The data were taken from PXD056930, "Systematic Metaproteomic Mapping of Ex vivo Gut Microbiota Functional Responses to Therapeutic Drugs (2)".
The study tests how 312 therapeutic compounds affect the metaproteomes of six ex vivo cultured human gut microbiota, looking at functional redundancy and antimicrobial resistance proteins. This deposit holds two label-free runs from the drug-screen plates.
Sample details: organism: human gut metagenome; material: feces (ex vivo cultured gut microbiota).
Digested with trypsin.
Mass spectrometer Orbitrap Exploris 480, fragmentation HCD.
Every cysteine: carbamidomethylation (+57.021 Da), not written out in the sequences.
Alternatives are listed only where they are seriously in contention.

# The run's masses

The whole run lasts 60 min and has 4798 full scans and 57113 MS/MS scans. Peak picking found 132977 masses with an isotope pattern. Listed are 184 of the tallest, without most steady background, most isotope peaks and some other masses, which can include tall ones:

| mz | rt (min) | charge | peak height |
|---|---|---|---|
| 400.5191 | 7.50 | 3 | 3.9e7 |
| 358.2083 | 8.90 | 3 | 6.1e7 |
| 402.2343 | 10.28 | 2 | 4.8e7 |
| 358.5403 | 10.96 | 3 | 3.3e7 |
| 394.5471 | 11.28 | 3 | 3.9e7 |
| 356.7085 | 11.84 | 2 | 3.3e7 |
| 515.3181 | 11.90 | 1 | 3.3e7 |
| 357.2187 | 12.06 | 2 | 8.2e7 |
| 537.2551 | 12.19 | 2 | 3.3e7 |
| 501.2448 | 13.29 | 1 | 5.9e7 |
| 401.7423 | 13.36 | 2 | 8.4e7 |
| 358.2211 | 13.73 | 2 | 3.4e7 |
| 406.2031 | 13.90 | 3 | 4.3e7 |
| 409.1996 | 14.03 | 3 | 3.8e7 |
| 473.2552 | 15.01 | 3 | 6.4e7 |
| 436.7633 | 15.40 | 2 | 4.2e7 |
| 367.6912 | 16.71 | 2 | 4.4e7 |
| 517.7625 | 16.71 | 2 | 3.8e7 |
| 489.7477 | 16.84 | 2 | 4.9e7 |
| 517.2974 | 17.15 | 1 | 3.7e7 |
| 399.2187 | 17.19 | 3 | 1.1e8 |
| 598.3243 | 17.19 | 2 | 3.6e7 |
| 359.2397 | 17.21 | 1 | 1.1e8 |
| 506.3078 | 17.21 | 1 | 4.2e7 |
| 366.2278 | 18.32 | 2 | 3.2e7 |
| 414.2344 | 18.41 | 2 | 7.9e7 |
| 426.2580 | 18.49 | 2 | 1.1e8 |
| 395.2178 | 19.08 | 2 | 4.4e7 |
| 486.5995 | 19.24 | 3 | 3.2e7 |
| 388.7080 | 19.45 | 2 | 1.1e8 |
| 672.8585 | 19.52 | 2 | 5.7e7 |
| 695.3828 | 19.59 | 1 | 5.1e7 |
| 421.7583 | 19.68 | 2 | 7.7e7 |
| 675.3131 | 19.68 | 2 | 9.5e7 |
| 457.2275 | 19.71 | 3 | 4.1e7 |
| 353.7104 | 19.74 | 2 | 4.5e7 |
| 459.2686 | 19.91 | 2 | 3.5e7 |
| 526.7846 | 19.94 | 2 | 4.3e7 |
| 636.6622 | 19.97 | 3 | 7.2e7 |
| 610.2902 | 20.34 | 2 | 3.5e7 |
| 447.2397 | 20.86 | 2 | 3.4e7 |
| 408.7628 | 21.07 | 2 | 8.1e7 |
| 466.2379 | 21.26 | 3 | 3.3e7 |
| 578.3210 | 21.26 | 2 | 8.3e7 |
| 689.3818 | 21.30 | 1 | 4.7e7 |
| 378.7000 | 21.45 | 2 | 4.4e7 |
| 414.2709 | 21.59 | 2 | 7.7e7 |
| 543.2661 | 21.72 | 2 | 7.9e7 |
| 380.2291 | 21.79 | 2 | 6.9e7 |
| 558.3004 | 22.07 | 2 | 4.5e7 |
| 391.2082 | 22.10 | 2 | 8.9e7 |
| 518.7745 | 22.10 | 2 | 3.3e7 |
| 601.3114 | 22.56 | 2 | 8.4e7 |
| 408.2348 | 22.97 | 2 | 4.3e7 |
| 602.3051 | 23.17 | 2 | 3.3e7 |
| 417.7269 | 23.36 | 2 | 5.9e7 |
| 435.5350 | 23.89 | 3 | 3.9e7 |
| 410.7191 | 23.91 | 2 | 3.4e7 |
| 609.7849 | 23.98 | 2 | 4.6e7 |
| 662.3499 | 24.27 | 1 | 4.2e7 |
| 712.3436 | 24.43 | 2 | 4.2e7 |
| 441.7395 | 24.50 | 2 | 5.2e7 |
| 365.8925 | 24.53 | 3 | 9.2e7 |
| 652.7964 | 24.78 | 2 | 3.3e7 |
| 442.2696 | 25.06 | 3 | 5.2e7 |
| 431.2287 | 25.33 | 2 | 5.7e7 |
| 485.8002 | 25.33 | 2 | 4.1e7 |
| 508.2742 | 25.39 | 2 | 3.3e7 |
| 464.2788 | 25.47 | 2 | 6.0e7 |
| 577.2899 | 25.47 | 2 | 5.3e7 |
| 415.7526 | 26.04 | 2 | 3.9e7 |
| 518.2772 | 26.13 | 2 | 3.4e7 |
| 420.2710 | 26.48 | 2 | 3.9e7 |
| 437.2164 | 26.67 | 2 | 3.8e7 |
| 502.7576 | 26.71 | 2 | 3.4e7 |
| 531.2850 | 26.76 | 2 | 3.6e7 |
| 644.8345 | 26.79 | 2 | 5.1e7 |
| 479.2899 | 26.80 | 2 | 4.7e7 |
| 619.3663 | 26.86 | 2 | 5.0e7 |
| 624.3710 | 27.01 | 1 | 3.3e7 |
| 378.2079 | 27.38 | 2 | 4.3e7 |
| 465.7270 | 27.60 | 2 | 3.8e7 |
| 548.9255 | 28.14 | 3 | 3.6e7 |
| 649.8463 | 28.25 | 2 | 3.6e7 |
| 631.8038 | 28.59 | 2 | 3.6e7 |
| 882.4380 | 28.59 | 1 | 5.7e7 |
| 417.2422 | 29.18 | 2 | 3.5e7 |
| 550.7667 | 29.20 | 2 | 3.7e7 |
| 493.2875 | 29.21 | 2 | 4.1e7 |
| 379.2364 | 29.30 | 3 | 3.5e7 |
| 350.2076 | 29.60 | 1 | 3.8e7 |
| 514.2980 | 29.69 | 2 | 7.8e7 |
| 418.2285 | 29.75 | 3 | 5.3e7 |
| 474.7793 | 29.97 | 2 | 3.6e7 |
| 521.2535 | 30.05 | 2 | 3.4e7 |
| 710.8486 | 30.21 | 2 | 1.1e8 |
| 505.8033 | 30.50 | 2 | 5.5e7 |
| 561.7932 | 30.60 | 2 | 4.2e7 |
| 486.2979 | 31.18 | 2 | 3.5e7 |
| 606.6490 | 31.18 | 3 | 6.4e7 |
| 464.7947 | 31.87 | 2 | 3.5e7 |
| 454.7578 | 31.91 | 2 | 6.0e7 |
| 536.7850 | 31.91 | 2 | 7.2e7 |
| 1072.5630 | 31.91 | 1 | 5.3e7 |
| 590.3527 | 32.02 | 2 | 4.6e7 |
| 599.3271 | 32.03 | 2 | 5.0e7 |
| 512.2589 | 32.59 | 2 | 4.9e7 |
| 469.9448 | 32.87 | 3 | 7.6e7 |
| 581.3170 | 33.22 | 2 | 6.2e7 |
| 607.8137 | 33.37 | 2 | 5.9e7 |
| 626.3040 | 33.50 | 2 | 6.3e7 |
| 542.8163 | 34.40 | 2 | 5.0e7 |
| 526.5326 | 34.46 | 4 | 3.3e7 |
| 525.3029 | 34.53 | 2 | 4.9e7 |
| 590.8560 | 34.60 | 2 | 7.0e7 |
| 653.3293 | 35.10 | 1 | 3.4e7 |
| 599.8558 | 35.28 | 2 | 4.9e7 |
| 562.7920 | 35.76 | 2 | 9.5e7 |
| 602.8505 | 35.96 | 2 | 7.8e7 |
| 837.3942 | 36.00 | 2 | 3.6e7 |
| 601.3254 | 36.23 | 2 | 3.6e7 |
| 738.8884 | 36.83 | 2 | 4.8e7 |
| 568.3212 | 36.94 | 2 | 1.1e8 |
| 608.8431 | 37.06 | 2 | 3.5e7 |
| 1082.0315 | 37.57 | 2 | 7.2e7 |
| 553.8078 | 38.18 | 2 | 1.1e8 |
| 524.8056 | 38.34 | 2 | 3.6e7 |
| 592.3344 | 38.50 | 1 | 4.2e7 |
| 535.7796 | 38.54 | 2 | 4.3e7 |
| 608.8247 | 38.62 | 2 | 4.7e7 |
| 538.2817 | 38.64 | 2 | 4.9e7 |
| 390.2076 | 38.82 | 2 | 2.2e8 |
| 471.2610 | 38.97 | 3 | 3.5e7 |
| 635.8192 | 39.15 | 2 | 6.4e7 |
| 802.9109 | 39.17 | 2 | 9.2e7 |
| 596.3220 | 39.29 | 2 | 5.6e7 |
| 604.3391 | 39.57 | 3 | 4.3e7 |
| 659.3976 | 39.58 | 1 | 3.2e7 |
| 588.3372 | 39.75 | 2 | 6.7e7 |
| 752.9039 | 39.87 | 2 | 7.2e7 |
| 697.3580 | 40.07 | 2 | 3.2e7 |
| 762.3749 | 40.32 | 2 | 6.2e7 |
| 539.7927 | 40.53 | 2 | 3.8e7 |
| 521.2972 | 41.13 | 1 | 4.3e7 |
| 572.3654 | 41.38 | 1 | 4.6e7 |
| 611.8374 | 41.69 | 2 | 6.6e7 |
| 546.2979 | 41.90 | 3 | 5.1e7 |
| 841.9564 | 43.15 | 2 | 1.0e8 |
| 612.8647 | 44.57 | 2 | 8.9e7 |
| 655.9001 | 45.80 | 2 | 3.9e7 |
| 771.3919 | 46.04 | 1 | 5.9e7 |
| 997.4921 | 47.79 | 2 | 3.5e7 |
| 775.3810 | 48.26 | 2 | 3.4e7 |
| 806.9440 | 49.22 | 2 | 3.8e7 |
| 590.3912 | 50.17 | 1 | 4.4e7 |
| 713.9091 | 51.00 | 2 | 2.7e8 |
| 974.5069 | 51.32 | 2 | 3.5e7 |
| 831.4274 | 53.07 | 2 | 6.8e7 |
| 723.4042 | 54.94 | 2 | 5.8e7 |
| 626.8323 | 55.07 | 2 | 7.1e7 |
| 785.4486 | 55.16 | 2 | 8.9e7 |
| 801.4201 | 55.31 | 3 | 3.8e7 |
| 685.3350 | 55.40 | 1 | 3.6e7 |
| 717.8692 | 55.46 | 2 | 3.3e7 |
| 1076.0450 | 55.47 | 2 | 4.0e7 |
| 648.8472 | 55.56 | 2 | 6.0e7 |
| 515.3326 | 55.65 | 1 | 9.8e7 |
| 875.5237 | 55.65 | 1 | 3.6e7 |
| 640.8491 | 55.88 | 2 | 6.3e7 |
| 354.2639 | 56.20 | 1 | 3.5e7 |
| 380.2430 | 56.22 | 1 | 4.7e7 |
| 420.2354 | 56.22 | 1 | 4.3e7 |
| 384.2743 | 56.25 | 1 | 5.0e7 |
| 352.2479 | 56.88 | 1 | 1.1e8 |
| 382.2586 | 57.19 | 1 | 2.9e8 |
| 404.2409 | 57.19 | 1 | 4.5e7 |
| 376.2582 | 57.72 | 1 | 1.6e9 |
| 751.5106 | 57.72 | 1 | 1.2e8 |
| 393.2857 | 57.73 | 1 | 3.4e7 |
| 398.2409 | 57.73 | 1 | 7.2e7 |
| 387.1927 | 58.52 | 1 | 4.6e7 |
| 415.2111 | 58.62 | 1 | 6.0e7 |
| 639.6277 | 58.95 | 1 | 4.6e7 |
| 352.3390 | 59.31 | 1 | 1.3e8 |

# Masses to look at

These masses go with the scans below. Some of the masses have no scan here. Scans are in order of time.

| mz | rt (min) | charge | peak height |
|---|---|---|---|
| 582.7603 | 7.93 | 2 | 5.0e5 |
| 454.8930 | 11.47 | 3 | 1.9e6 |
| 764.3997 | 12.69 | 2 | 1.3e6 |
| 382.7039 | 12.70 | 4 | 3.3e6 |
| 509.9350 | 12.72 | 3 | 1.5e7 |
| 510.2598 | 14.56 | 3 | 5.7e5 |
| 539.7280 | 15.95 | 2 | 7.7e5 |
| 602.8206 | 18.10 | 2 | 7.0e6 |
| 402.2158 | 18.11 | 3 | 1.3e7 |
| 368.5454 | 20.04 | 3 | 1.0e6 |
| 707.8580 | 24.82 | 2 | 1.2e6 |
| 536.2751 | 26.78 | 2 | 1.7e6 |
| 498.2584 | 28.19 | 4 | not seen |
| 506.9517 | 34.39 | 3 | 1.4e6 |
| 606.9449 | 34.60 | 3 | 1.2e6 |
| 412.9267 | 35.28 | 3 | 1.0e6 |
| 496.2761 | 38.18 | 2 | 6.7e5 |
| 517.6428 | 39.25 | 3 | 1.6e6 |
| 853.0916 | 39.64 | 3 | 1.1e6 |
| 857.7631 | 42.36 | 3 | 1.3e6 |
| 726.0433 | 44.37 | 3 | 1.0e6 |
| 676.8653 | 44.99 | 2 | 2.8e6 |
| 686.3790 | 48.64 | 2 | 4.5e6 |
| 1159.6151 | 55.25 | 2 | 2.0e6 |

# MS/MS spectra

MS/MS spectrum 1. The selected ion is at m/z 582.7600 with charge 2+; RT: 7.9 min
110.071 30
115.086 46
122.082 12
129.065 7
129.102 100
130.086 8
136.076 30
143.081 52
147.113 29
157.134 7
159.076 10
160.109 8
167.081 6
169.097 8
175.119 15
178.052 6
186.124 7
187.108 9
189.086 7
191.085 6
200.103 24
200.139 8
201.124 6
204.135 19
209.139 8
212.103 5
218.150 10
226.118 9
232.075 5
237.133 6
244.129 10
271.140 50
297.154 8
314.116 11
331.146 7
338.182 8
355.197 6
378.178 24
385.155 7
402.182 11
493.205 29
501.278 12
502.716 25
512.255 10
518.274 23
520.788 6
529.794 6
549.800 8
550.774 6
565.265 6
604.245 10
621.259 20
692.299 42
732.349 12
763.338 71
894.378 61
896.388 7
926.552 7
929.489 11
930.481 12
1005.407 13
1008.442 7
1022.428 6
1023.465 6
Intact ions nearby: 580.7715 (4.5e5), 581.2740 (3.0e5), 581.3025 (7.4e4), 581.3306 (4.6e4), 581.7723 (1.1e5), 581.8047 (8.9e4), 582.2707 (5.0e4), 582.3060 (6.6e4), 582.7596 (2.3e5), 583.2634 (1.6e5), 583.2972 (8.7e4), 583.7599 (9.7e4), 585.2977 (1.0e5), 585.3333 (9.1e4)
Suggested sequence: AAQMAAQDCAK 99%
Fragment annotation: 115.086: a2 | 129.102: y1-H2O | 130.086: y1-NH3 | 143.081: b2 | 147.113: y1 | 200.103: AQ internal | 200.139: y2-H2O | 201.124: y2-NH3 | 218.150: y2 | 232.075: CA internal | 271.140: b3 | 378.178: y3 | 385.155: b4-NH3 | 402.182: b4 | 493.205: y4 | 502.716: y9-H2O^2 | 604.245: y5-NH3 | 621.259: y5 | 692.299: y6 | 763.338: y7 | 894.378: y8 | 1005.407: y9-NH3 | 1022.428: y9

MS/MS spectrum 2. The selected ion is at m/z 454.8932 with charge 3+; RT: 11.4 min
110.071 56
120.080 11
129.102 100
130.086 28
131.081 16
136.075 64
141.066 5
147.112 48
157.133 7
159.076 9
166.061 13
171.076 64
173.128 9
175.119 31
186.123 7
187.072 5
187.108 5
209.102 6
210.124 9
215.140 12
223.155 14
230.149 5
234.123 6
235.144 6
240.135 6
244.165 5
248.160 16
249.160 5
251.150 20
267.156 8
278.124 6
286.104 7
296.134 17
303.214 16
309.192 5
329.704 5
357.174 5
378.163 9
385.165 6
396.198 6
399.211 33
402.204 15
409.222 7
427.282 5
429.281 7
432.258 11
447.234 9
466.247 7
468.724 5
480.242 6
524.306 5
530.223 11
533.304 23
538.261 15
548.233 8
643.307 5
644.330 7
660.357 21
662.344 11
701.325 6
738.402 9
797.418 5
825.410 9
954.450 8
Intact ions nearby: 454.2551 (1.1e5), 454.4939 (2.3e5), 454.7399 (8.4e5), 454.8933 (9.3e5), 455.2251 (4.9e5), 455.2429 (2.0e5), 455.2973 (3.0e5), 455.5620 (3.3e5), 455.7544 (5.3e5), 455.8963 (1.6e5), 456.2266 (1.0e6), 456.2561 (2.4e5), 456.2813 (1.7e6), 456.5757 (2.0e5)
Suggested sequence: TAHVEYETEKR 99%
Fragment annotation: 110.071: H immonium | 136.075: Y immonium | 175.119: y1 | 267.156: y4^2 | 303.214: y2 | 409.222: b4 | 432.258: y3 | 468.724: y7-H2O^2 | 533.304: y4 | 538.261: b5 | 644.330: y5-H2O | 662.344: y5 | 701.325: b6 | 825.410: y6 | 954.450: y7

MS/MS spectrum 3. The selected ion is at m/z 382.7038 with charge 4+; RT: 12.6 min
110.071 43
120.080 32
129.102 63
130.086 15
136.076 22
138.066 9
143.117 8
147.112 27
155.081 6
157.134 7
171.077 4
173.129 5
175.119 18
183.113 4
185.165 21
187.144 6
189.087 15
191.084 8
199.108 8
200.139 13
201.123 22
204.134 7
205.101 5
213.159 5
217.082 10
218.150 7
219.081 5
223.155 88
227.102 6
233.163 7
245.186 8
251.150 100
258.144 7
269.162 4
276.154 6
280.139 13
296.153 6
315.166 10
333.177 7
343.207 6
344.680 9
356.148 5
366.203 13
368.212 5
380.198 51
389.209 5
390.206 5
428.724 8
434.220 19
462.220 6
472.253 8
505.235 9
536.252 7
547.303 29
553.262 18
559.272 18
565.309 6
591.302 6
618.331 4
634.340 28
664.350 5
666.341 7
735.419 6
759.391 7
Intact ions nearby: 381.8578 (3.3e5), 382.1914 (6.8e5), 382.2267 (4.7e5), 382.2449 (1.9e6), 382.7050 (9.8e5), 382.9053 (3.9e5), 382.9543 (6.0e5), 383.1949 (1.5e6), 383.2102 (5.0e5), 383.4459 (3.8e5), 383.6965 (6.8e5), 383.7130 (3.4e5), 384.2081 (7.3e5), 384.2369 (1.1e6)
Suggested sequence: KGPNHGPAPIPEEGK 99%
Fragment annotation: 110.071: H immonium | 129.102: y1-H2O | 130.086: y1-NH3 | 147.112: y1 | 204.134: y2 | 280.139: y5^2 | 296.153: b6^2 | 315.166: y3-H2O | 333.177: y3 | 344.680: b7^2 | 380.198: b8^2 | 428.724: b9^2 | 462.220: y4 | 559.272: y5 | 591.302: b6 | 759.391: b8

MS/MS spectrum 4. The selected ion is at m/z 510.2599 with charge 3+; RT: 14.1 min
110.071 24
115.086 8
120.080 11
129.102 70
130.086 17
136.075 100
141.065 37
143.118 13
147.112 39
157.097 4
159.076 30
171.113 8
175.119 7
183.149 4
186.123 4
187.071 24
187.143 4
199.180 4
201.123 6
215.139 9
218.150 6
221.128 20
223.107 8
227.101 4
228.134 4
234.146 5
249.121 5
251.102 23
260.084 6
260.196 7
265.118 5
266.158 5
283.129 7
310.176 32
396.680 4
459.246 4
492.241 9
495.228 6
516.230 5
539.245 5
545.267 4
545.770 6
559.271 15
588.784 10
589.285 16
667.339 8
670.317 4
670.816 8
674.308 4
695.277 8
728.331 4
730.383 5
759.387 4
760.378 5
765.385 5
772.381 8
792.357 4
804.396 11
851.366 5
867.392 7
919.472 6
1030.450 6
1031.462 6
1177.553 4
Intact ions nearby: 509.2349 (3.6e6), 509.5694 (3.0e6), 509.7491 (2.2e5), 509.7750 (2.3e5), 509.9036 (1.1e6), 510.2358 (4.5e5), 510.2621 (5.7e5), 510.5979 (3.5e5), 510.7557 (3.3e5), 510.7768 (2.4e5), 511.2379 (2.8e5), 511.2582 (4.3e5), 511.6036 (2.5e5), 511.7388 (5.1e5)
Suggested sequence: KGPN(deam)HGPAPIPEEGK 35%; alternatively something unlisted 65%
Fragment annotation: 110.071: H immonium | 129.102: y1-H2O | 130.086: y1-NH3 | 147.112: y1 | 186.123: b2 | 559.271: y5 | 760.378: b8 | 919.472: y9-H2O

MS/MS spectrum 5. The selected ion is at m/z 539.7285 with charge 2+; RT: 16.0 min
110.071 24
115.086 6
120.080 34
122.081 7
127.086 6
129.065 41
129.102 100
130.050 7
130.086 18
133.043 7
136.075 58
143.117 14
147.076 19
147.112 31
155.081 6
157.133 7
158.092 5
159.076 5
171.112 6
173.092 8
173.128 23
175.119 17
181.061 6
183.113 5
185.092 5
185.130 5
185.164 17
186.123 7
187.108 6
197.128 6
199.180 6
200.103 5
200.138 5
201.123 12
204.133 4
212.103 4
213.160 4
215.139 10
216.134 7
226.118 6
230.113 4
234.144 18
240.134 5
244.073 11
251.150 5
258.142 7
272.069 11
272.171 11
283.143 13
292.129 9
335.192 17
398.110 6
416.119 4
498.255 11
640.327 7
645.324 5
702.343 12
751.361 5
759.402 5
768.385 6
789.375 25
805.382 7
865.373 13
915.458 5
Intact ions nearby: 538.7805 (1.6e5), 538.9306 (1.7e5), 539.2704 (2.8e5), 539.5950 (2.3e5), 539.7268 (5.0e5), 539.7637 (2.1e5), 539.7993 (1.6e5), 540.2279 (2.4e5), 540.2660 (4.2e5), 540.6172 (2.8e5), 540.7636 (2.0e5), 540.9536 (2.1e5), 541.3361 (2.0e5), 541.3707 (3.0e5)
Suggested sequence: ECSGFYTSK 99%
Fragment annotation: 120.080: F immonium | 129.102: y1-H2O | 130.086: y1-NH3 | 133.043: C(cam) immonium | 136.075: Y immonium | 147.112: y1 | 216.134: y2-H2O | 234.144: y2 | 272.069: b2-H2O | 292.129: SGF internal | 335.192: y3 | 416.119: b4-H2O | 498.255: y4 | 645.324: y5 | 702.343: y6 | 789.375: y7

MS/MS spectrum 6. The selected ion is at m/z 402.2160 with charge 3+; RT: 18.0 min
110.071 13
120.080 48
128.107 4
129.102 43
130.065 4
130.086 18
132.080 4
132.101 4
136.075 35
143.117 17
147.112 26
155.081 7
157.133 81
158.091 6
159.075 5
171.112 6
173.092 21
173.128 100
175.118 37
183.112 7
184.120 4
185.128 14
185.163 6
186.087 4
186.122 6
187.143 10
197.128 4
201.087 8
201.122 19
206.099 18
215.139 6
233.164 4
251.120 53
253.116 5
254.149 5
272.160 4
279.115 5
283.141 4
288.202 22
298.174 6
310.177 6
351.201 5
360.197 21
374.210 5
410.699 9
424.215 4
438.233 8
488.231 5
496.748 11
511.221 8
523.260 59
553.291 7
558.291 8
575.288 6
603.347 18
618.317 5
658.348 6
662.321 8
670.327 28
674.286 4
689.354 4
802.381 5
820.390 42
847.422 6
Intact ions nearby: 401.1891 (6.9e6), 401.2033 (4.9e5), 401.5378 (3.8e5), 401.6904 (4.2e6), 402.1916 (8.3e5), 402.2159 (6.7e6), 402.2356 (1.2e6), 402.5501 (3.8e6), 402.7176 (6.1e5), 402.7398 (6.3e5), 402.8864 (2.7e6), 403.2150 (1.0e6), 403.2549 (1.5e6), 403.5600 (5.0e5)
Suggested sequence: AISIGTSHGAYK 99%
Fragment annotation: 110.071: H immonium | 129.102: y1-H2O | 130.086: y1-NH3 | 136.075: Y immonium | 147.112: y1 | 157.133: a2 | 185.128: b2 | 254.149: b3-H2O | 272.160: b3 | 310.177: y2 | 410.699: y8^2 | 438.233: y4 | 558.291: y11-H2O^2 | 575.288: y5 | 662.321: y6 | 802.381: y8-H2O | 820.390: y8

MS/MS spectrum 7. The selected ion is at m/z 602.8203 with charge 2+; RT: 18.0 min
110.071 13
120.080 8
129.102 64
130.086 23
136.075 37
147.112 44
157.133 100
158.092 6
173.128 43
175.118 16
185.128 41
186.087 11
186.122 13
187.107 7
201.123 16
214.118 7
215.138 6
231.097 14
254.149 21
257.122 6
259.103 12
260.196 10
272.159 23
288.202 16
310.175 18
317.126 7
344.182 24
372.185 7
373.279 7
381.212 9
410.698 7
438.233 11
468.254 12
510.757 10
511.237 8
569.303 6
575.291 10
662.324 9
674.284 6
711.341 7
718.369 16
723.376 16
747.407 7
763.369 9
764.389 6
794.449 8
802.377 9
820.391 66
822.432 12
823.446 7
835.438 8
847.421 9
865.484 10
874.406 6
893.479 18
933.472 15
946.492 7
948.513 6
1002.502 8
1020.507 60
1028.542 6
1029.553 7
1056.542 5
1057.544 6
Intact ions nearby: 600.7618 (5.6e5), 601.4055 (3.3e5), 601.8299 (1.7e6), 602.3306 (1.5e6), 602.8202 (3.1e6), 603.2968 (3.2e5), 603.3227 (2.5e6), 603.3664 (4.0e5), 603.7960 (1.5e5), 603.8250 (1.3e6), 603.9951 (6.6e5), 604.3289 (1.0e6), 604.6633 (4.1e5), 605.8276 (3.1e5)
The same neutral mass as scan 6, at another charge and at about the same time. Shared peaks include scan 6's b3, y1, y2, y4, y5, y6, y8 and y8^2.
Suggested sequence: AISIGTSHGAYK 99%
Fragment annotation: 110.071: H immonium | 129.102: y1-H2O | 130.086: y1-NH3 | 136.075: Y immonium | 147.112: y1 | 157.133: a2 | 173.128: IS-CO internal | 185.128: b2 | 201.123: IS internal | 254.149: b3-H2O | 272.159: b3 | 310.175: y2 | 381.212: y3 | 410.698: y8^2 | 438.233: y4 | 510.757: y10^2 | 575.291: y5 | 662.324: y6 | 763.369: y7 | 802.377: y8-H2O | 820.391: y8 | 933.472: y9 | 1002.502: y10-H2O | 1020.507: y10

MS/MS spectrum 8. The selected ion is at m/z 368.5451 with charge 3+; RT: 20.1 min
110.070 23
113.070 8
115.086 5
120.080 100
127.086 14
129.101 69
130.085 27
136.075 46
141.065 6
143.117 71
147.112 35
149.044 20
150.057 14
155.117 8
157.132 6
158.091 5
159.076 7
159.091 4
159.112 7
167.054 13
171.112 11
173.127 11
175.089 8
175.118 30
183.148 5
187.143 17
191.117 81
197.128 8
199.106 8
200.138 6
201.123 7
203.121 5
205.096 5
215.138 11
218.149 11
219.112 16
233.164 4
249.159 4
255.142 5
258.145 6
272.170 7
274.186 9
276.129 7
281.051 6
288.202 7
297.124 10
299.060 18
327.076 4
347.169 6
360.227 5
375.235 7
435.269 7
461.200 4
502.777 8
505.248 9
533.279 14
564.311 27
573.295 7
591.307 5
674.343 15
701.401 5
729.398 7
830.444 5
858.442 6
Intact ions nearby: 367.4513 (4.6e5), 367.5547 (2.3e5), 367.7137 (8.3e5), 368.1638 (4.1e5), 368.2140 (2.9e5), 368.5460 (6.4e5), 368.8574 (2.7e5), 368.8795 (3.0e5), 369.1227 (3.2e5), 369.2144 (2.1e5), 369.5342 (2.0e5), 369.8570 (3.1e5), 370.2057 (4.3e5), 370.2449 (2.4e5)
Suggested sequence: none found

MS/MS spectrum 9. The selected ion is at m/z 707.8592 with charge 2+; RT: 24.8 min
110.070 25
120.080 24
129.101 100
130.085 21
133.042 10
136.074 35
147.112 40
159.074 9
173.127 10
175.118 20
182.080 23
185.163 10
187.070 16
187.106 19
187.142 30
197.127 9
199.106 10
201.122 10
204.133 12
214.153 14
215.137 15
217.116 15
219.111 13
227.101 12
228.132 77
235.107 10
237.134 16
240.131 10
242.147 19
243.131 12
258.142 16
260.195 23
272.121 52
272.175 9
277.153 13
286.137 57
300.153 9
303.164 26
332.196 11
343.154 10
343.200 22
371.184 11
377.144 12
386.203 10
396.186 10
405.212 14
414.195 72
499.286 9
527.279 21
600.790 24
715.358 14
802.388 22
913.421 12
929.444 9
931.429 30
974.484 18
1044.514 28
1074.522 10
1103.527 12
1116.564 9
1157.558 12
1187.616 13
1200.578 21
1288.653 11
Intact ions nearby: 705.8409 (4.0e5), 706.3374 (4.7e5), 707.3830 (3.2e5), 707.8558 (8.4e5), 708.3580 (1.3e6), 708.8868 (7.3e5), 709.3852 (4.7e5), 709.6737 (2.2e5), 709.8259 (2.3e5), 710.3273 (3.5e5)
Suggested sequence: VGDVIESGPDADIK 99%
Fragment annotation: 129.101: a2 | 130.085: y1-NH3 | 147.112: y1 | 260.195: y2 | 272.121: b3 | 300.153: ADI internal | 715.358: y7 | 802.388: y8 | 913.421: y9-H2O | 931.429: y9 | 1044.514: y10

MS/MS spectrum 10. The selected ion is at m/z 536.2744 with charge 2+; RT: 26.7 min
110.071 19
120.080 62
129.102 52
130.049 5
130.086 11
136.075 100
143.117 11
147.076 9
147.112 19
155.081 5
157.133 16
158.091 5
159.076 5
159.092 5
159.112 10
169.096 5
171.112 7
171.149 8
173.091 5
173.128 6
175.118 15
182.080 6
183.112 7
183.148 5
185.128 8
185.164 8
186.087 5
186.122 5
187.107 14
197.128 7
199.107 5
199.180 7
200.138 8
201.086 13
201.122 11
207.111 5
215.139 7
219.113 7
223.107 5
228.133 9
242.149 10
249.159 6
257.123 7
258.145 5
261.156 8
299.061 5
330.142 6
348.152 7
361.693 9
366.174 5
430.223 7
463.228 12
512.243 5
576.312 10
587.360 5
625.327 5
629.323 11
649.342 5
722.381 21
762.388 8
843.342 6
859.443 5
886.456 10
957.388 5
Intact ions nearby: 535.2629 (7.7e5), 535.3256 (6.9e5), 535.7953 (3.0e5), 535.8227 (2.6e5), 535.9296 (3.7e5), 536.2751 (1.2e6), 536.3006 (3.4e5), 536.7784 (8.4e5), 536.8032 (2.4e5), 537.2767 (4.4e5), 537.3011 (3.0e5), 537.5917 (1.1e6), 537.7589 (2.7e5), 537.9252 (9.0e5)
Suggested sequence: VSYPIDHIQ 80%; alternatively something unlisted 20%
Fragment annotation: 110.071: H immonium | 130.049: y1-NH3 | 136.075: Y immonium | 147.076: y1 | 159.112: a2 | 169.096: b2-H2O | 187.107: b2 | 242.149: y2-H2O | 330.142: SYP-H2O internal | 348.152: SYP internal | 361.693: y6^2 | 366.174: IDH internal | 463.228: PIDH internal | 512.243: y4 | 576.312: PIDHI internal | 625.327: y5 | 722.381: y6

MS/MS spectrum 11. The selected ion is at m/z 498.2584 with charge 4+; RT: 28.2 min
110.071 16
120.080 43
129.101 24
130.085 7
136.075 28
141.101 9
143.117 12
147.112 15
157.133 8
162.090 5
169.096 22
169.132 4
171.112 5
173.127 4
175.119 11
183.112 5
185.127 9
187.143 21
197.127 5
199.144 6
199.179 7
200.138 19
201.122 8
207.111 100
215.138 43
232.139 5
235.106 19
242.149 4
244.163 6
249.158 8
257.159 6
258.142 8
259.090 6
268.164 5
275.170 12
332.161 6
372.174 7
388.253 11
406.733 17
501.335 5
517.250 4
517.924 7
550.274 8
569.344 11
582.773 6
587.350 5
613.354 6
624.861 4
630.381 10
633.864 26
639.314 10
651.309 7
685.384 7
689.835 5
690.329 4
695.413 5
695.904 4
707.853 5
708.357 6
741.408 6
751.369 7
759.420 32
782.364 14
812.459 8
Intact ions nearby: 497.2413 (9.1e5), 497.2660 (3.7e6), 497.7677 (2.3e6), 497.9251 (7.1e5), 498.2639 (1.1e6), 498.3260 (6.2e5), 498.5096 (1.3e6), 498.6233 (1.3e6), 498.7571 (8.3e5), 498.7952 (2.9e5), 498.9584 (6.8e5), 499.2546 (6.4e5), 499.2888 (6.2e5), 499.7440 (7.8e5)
Suggested sequence: ILDPHIVGQEHYDVAQR 80%; alternatively ALAQVFCEESGLSPLLQK 10%
Fragment annotation, taking the likeliest candidate: 110.071: H immonium | 136.075: Y immonium | 175.119: y1 | 199.179: a2 | 517.924: y13^3 | 550.274: y14^3 | 651.309: y11^2 | 707.853: y12^2 | 708.357: y12^2+i | 751.369: y6

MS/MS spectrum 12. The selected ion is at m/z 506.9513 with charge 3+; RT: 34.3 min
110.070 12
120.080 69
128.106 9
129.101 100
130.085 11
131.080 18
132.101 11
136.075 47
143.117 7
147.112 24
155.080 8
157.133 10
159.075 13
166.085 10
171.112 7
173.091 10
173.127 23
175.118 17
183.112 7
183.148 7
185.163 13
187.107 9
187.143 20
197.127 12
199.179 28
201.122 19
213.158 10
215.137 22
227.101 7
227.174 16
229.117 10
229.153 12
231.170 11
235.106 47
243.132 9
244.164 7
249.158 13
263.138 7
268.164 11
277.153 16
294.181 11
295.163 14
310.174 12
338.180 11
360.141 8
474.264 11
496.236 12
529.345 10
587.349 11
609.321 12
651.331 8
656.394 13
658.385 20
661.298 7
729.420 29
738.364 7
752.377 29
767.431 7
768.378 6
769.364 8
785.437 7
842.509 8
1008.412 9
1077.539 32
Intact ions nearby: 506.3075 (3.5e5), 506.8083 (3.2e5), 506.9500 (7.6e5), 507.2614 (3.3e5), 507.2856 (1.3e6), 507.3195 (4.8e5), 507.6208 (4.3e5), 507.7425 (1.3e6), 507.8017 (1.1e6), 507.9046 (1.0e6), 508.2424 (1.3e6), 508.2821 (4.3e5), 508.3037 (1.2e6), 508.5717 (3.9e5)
Suggested sequence: VTLKPEIELGEYK 99%
Fragment annotation: 129.101: y1-H2O | 130.085: y1-NH3 | 136.075: Y immonium | 147.112: y1 | 173.127: a2 | 183.112: b2-H2O | 201.122: b2 | 310.174: y2 | 496.236: y4 | 609.321: y5 | 738.364: y6 | 1077.539: y9

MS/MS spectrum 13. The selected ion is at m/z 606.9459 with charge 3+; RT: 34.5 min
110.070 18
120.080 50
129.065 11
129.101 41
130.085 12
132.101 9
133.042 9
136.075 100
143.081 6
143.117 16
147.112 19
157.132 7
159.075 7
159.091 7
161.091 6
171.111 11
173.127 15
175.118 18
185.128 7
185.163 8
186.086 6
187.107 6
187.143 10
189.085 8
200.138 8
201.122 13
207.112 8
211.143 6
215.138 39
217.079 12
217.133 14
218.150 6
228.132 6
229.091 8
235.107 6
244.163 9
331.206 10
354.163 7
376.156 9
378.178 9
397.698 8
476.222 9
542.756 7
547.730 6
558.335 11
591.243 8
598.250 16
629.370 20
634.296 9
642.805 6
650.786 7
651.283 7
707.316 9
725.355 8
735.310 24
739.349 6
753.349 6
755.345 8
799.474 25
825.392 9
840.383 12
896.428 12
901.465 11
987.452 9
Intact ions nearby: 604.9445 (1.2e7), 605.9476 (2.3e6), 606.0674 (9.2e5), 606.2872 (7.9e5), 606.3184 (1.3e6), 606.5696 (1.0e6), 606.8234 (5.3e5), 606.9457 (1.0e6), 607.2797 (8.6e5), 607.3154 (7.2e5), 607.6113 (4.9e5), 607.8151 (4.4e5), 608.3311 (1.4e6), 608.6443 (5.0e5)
Suggested sequence: (pyro)-QADGSRHPFDSFICAK 99%
Fragment annotation: 110.070: H immonium | 120.080: F immonium | 129.101: y1-H2O | 130.085: y1-NH3 | 133.042: C(cam) immonium | 147.112: y1 | 200.138: y2-H2O | 201.122: y2-NH3 | 218.150: y2 | 378.178: y3 | 542.756: y9^2 | 547.730: b10^2 | 591.243: b11^2 | 598.250: b6 | 707.316: a7 | 725.355: y6 | 735.310: b7 | 840.383: y7 | 987.452: y8

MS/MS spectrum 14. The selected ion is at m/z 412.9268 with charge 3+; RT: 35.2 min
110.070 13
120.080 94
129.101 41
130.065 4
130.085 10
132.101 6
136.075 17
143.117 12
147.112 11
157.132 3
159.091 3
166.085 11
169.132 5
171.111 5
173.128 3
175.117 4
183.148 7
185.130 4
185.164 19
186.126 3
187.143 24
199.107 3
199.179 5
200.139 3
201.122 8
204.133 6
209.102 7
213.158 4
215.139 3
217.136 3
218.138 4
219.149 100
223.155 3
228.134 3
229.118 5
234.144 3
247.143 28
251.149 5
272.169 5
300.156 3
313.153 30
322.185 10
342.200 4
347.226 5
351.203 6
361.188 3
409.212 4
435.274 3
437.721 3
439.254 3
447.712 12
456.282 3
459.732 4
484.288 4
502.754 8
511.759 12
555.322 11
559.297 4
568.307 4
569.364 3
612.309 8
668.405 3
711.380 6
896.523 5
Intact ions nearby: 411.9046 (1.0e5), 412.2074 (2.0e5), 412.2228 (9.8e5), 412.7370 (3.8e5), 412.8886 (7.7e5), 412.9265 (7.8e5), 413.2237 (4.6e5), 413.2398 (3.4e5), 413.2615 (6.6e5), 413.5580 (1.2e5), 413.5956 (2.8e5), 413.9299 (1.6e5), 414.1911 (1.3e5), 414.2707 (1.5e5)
Suggested sequence: KVLDLIAHISK 90%
Fragment annotation: 110.070: H immonium | 129.101: y1-H2O | 130.085: y1-NH3 | 147.112: y1 | 234.144: y2 | 347.226: y3 | 439.254: b4-NH3 | 456.282: b4 | 484.288: y4 | 555.322: y5 | 569.364: b5 | 668.405: y6 | 896.523: y8

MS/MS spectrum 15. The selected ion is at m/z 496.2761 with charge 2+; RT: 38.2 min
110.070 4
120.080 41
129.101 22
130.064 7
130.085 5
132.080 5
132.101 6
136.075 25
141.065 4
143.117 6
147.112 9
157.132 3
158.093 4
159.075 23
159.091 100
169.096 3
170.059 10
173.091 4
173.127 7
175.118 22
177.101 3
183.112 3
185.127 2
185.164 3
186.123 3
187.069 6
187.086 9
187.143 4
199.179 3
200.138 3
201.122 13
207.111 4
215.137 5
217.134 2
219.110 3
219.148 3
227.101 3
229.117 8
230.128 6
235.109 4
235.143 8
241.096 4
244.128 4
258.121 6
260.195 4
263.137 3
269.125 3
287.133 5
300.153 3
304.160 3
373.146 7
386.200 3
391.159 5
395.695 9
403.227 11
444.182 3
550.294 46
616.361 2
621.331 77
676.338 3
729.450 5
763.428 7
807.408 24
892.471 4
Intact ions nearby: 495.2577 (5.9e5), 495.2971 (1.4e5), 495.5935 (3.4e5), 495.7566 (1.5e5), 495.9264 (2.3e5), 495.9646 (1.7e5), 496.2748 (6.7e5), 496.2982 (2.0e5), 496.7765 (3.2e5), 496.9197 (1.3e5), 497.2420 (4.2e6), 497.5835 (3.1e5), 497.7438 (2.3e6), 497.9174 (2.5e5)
Suggested sequence: VEFQDILK 75%; alternatively something unlisted 25%
Fragment annotation: 120.080: F immonium | 129.101: y1-H2O | 130.085: y1-NH3 | 147.112: y1 | 201.122: a2 | 229.117: b2 | 260.195: y2 | 616.361: y5 | 763.428: y6 | 892.471: y7

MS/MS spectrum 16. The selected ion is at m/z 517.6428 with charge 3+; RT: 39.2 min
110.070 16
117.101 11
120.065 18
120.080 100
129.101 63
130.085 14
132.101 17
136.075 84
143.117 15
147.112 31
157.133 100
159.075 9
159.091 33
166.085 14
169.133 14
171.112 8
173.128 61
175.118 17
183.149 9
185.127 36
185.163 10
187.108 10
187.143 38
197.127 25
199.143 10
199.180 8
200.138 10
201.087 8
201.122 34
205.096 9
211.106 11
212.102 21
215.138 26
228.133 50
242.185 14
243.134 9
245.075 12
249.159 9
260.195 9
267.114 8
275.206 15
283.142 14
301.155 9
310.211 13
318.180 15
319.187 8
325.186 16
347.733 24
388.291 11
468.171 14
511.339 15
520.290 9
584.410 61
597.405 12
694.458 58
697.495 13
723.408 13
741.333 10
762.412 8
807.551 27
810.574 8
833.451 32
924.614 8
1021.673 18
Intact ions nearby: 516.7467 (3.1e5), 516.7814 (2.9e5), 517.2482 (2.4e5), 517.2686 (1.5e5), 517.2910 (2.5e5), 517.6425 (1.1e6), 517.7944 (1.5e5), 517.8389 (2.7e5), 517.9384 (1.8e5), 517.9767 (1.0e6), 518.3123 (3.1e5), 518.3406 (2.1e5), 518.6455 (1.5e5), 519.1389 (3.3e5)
Suggested sequence: ALEDTPNLLPVLKK 99%
Fragment annotation: 129.101: y1-H2O | 130.085: y1-NH3 | 147.112: y1 | 157.133: a2 | 185.127: b2 | 275.206: y2 | 310.211: LPV internal | 325.186: PNL internal | 388.291: y3 | 511.339: y9^2 | 584.410: y5 | 697.495: y6 | 741.333: b7 | 810.574: y7 | 924.614: y8 | 1021.673: y9

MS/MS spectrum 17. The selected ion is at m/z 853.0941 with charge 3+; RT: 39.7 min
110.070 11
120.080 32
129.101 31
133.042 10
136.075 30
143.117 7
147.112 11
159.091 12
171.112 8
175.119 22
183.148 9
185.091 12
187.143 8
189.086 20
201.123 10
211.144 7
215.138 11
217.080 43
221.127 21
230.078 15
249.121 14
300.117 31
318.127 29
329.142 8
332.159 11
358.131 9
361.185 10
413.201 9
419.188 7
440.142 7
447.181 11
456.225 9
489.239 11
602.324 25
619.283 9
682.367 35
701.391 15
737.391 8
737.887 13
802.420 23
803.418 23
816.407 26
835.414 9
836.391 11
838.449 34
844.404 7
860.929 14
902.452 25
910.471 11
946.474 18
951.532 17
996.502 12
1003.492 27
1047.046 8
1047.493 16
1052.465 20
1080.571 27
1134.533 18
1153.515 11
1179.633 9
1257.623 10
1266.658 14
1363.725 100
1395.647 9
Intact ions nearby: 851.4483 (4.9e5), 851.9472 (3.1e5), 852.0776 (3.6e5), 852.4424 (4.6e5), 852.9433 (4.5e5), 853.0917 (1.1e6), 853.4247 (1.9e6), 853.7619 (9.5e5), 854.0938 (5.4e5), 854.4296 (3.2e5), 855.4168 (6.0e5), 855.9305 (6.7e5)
Suggested sequence: SETFTTAVDNQPSVEIHVLQGER 99%
Fragment annotation: 110.070: H immonium | 120.080: F immonium | 143.117: AV-CO internal | 171.112: AV internal | 175.119: y1 | 185.091: PS internal | 189.086: a2 | 217.080: b2 | 221.127: TF-CO internal | 230.078: DN internal | 249.121: TF internal | 300.117: b3-H2O | 318.127: b3 | 329.142: VDN internal | 361.185: y3 | 413.201: PSVE internal | 447.181: b4-H2O | 489.239: y4 | 602.324: y5 | 682.367: y12^2 | 701.391: y6 | 737.391: y13-H2O^2 | 737.887: y13-NH3^2 | 803.418: y14^2 | 838.449: y7 | 860.929: y15^2 | 910.471: y16^2 | 951.532: y8 | 996.502: y18^2 | 1047.046: y19^2 | 1080.571: y9 | 1179.633: y10 | 1266.658: y11 | 1363.725: y12

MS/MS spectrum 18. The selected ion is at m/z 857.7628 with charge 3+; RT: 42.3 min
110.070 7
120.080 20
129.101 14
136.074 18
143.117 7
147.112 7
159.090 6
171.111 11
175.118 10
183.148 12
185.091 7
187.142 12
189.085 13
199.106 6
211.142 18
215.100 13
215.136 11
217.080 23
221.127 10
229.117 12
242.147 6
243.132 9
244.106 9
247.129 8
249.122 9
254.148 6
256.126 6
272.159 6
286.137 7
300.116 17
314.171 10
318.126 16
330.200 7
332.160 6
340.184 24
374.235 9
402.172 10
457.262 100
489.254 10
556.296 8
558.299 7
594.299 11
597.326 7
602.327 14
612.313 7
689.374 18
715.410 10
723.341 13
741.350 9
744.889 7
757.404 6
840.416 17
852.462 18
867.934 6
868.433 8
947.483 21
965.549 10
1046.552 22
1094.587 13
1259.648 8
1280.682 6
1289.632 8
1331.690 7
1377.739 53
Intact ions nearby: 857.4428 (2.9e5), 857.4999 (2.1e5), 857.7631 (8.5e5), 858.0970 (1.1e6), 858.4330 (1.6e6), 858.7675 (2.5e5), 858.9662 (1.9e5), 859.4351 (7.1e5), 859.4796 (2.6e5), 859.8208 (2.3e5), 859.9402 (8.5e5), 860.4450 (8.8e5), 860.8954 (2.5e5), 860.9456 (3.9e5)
Against scan 17, the neutral mass is about 14.01 Da heavier. Shared peaks include scan 17's b2, b3 and y1. Moved by the same mass: scan 17's y6 to 715.410, y7 to 852.462, y8 to 965.549, y9 to 1094.587, y11 to 1280.682.
Suggested sequence: SETFTTAVDNQPSVEIHVLQGE(me)R 60%; alternatively something unlisted 40%
Fragment annotation: 110.070: H immonium | 120.080: F immonium | 175.118: y1 | 189.085: a2 | 217.080: b2 | 254.148: TAV-H2O internal | 272.159: TAV internal | 286.137: AVD internal | 300.116: b3-H2O | 318.126: b3 | 597.326: y10^2 | 689.374: y12^2 | 715.410: y6 | 744.889: y13-NH3^2 | 852.462: y7 | 867.934: y15^2 | 868.433: y15^2+i | 965.549: y8 | 1094.587: y9 | 1280.682: y11 | 1377.739: y12

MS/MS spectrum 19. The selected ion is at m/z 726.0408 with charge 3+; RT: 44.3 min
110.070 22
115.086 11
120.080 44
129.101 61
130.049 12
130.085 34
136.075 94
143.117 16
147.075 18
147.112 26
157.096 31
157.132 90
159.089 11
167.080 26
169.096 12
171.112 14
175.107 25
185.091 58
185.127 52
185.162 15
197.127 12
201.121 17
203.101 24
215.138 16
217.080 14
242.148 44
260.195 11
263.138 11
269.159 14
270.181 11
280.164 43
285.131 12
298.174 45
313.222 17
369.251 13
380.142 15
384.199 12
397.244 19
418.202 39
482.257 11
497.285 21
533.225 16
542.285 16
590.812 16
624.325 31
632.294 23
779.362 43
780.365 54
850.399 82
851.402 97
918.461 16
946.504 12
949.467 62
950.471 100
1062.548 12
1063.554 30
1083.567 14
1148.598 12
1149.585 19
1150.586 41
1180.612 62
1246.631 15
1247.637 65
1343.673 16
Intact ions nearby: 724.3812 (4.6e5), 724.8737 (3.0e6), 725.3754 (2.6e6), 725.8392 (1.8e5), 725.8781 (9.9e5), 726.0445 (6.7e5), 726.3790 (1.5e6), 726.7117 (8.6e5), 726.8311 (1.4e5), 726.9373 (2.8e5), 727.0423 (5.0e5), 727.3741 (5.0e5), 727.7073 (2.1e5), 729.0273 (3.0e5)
Suggested sequence: ALGVYSEIYPHDITVEELK 99%
Fragment annotation: 110.070: H immonium | 129.101: y1-H2O | 130.085: y1-NH3 | 136.075: Y immonium | 147.112: y1 | 157.132: a2 | 185.127: b2 | 242.148: b3 | 260.195: y2 | 270.181: LGV internal | 380.142: YSE internal | 542.285: y9^2 | 590.812: y10^2 | 918.461: y15^2 | 946.504: y8 | 1083.567: y9 | 1180.612: y10 | 1343.673: y11
Probably mixed in: TTPSIVAFVDGGER, 2+, precursor 724.87. Ions: 203.101: b2 | 418.202: y4 | 533.225: y5 | 632.294: y6 | 779.362: y7 | 850.399: y8 | 949.467: y9 | 1062.548: y10 | 1149.585: y11 | 1246.631: y12

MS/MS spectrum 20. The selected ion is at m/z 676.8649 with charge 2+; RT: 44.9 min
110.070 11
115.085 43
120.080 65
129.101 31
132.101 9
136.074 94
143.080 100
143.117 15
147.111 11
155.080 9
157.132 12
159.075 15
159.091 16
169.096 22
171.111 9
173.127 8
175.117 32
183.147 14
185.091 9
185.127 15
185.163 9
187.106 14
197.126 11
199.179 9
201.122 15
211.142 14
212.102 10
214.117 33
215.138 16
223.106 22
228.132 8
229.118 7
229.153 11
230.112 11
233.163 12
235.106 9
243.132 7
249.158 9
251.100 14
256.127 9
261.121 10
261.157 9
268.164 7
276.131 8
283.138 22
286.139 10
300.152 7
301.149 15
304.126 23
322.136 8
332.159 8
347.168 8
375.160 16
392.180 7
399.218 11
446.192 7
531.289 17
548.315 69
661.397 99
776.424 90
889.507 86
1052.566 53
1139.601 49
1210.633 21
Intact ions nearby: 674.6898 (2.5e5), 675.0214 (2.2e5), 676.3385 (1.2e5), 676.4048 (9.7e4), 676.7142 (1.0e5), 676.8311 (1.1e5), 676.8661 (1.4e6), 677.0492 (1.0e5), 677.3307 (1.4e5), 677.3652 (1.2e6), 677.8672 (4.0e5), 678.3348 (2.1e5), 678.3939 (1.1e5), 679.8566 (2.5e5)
Suggested sequence: AAASYLDLPLYR 99%
Fragment annotation: 115.085: a2 | 136.074: Y immonium | 143.080: b2 | 159.075: AS internal | 175.117: y1 | 183.147: LP-CO internal | 201.122: LD-CO internal | 211.142: LP internal | 212.102: AAS-H2O internal | 214.117: b3 | 223.106: SY-CO internal | 229.118: LD internal | 230.112: AAS internal | 251.100: SY internal | 283.138: b4-H2O | 301.149: b4 | 304.126: ASY-H2O internal | 322.136: ASY internal | 392.180: YLD internal | 531.289: y4-NH3 | 548.315: y4 | 661.397: y5 | 776.424: y6 | 889.507: y7 | 1052.566: y8 | 1139.601: y9 | 1210.633: y10

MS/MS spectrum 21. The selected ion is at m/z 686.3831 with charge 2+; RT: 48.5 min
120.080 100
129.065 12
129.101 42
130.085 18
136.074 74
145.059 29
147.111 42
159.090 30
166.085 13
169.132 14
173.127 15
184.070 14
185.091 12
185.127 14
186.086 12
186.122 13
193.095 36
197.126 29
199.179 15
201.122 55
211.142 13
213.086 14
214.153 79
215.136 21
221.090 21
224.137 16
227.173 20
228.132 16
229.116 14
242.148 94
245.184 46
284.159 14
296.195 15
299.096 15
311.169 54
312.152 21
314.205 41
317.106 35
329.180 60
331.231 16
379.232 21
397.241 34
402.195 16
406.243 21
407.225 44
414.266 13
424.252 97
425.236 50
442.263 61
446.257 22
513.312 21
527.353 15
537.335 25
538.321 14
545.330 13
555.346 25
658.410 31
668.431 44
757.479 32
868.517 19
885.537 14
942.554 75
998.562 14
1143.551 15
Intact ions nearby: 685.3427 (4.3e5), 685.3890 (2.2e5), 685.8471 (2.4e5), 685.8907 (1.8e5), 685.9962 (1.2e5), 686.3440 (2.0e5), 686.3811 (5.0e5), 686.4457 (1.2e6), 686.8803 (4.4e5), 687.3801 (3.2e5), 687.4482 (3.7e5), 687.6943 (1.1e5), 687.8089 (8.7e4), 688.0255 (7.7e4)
Suggested sequence: GSGDLGQVLVDAIK 90%
Fragment annotation: 129.101: y1-H2O | 130.085: y1-NH3 | 145.059: b2 | 147.111: y1 | 184.070: b3-H2O | 299.096: b4-H2O | 314.205: y3-NH3 | 317.106: b4 | 331.231: y3 | 446.257: y4 | 545.330: y5 | 658.410: y6 | 757.479: y7 | 885.537: y8 | 942.554: y9

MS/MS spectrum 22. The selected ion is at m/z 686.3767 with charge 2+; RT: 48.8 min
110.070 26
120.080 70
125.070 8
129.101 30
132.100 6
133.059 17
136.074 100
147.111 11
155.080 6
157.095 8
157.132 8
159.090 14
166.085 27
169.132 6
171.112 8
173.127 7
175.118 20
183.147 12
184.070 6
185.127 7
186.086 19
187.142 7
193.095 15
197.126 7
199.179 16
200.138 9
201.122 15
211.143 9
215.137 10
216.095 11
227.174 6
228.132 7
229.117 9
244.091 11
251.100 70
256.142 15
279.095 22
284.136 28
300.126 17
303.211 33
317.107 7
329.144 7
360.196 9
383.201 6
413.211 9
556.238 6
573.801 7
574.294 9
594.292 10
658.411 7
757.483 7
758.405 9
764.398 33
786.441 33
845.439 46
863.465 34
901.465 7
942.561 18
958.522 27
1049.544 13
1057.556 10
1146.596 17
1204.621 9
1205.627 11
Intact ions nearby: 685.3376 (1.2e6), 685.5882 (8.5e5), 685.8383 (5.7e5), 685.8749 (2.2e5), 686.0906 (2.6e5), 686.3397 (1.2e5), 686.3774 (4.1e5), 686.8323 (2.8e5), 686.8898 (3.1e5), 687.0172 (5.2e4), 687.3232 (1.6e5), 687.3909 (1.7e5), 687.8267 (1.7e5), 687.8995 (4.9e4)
Same precursor as scan 21 and at about the same time. Recurring here: scan 21's b4, y1, y6, y7 and y9.
Suggested sequence: GSGDLGQVLVDAIK 85%; alternatively something unlisted 15%
Fragment annotation: 129.101: y1-H2O | 147.111: y1 | 184.070: b3-H2O | 317.107: b4 | 658.411: y6 | 757.483: y7 | 942.561: y9

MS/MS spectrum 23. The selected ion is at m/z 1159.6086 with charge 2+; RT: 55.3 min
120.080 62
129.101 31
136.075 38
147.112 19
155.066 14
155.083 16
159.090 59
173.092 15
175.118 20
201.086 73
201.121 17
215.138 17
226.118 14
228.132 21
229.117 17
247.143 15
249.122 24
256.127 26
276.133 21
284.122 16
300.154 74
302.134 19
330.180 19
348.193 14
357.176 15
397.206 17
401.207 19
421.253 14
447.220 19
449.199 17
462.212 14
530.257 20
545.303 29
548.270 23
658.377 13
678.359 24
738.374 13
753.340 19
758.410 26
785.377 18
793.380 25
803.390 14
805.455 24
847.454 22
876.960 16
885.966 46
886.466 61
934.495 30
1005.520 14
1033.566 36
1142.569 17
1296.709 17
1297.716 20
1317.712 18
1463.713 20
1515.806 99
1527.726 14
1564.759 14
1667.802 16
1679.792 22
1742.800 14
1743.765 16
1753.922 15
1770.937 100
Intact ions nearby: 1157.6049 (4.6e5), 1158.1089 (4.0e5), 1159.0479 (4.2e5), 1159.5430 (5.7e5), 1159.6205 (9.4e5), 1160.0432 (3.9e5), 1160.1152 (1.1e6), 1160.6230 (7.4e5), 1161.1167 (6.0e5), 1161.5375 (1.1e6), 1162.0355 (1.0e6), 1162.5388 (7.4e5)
Suggested sequence: AEVFTPGTPTGNIVEFINANVK 99%
Fragment annotation: 120.080: F immonium | 129.101: y1-H2O | 147.112: y1 | 155.083: PG internal | 173.092: a2 | 201.086: b2 | 201.121: EV-CO internal | 228.132: NI internal | 229.117: EV internal | 247.143: VF internal | 249.122: FT internal | 256.127: TPG internal | 300.154: b3 | 330.180: VFT-H2O internal | 348.193: VFT internal | 357.176: TPGT internal | 447.220: b4 | 530.257: b5-H2O | 545.303: y5 | 548.270: b5 | 658.377: y6 | 758.410: y14^2 | 785.377: b8-H2O | 803.390: b8 | 805.455: y7 | 876.960: y17-H2O^2 | 885.966: y17^2 | 886.466: y17^2+i | 934.495: y8 | 1033.566: y9 | 1317.712: y12 | 1515.806: y14 | 1753.922: y17-NH3 | 1770.937: y17

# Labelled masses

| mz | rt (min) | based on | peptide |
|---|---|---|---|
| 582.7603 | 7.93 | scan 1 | AAQMAAQDCAK |
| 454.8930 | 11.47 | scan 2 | TAHVEYETEKR |
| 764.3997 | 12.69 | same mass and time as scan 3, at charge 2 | KGPNHGPAPIPEEGK |
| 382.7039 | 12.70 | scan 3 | KGPNHGPAPIPEEGK |
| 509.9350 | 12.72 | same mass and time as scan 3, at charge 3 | KGPNHGPAPIPEEGK |
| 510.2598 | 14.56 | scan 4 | KGPN(deam)HGPAPIPEEGK (only a guess) |
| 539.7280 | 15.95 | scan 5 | ECSGFYTSK |
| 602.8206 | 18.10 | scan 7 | AISIGTSHGAYK |
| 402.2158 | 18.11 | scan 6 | AISIGTSHGAYK |
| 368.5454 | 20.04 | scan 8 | unknown |
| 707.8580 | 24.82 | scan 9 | VGDVIESGPDADIK |
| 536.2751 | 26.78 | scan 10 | VSYPIDHIQ (uncertain) |
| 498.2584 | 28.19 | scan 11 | ILDPHIVGQEHYDVAQR (uncertain) |
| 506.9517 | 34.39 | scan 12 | VTLKPEIELGEYK |
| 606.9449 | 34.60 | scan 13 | (pyro)-QADGSRHPFDSFICAK |
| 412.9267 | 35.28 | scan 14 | KVLDLIAHISK |
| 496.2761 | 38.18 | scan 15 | VEFQDILK (uncertain) |
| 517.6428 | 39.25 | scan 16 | ALEDTPNLLPVLKK |
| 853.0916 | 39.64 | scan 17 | SETFTTAVDNQPSVEIHVLQGER |
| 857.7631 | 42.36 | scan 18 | SETFTTAVDNQPSVEIHVLQGE(me)R (uncertain) |
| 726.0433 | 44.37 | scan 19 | ALGVYSEIYPHDITVEELK |
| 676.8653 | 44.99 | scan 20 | AAASYLDLPLYR |
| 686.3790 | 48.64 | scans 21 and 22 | GSGDLGQVLVDAIK |
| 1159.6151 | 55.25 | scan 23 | AEVFTPGTPTGNIVEFINANVK |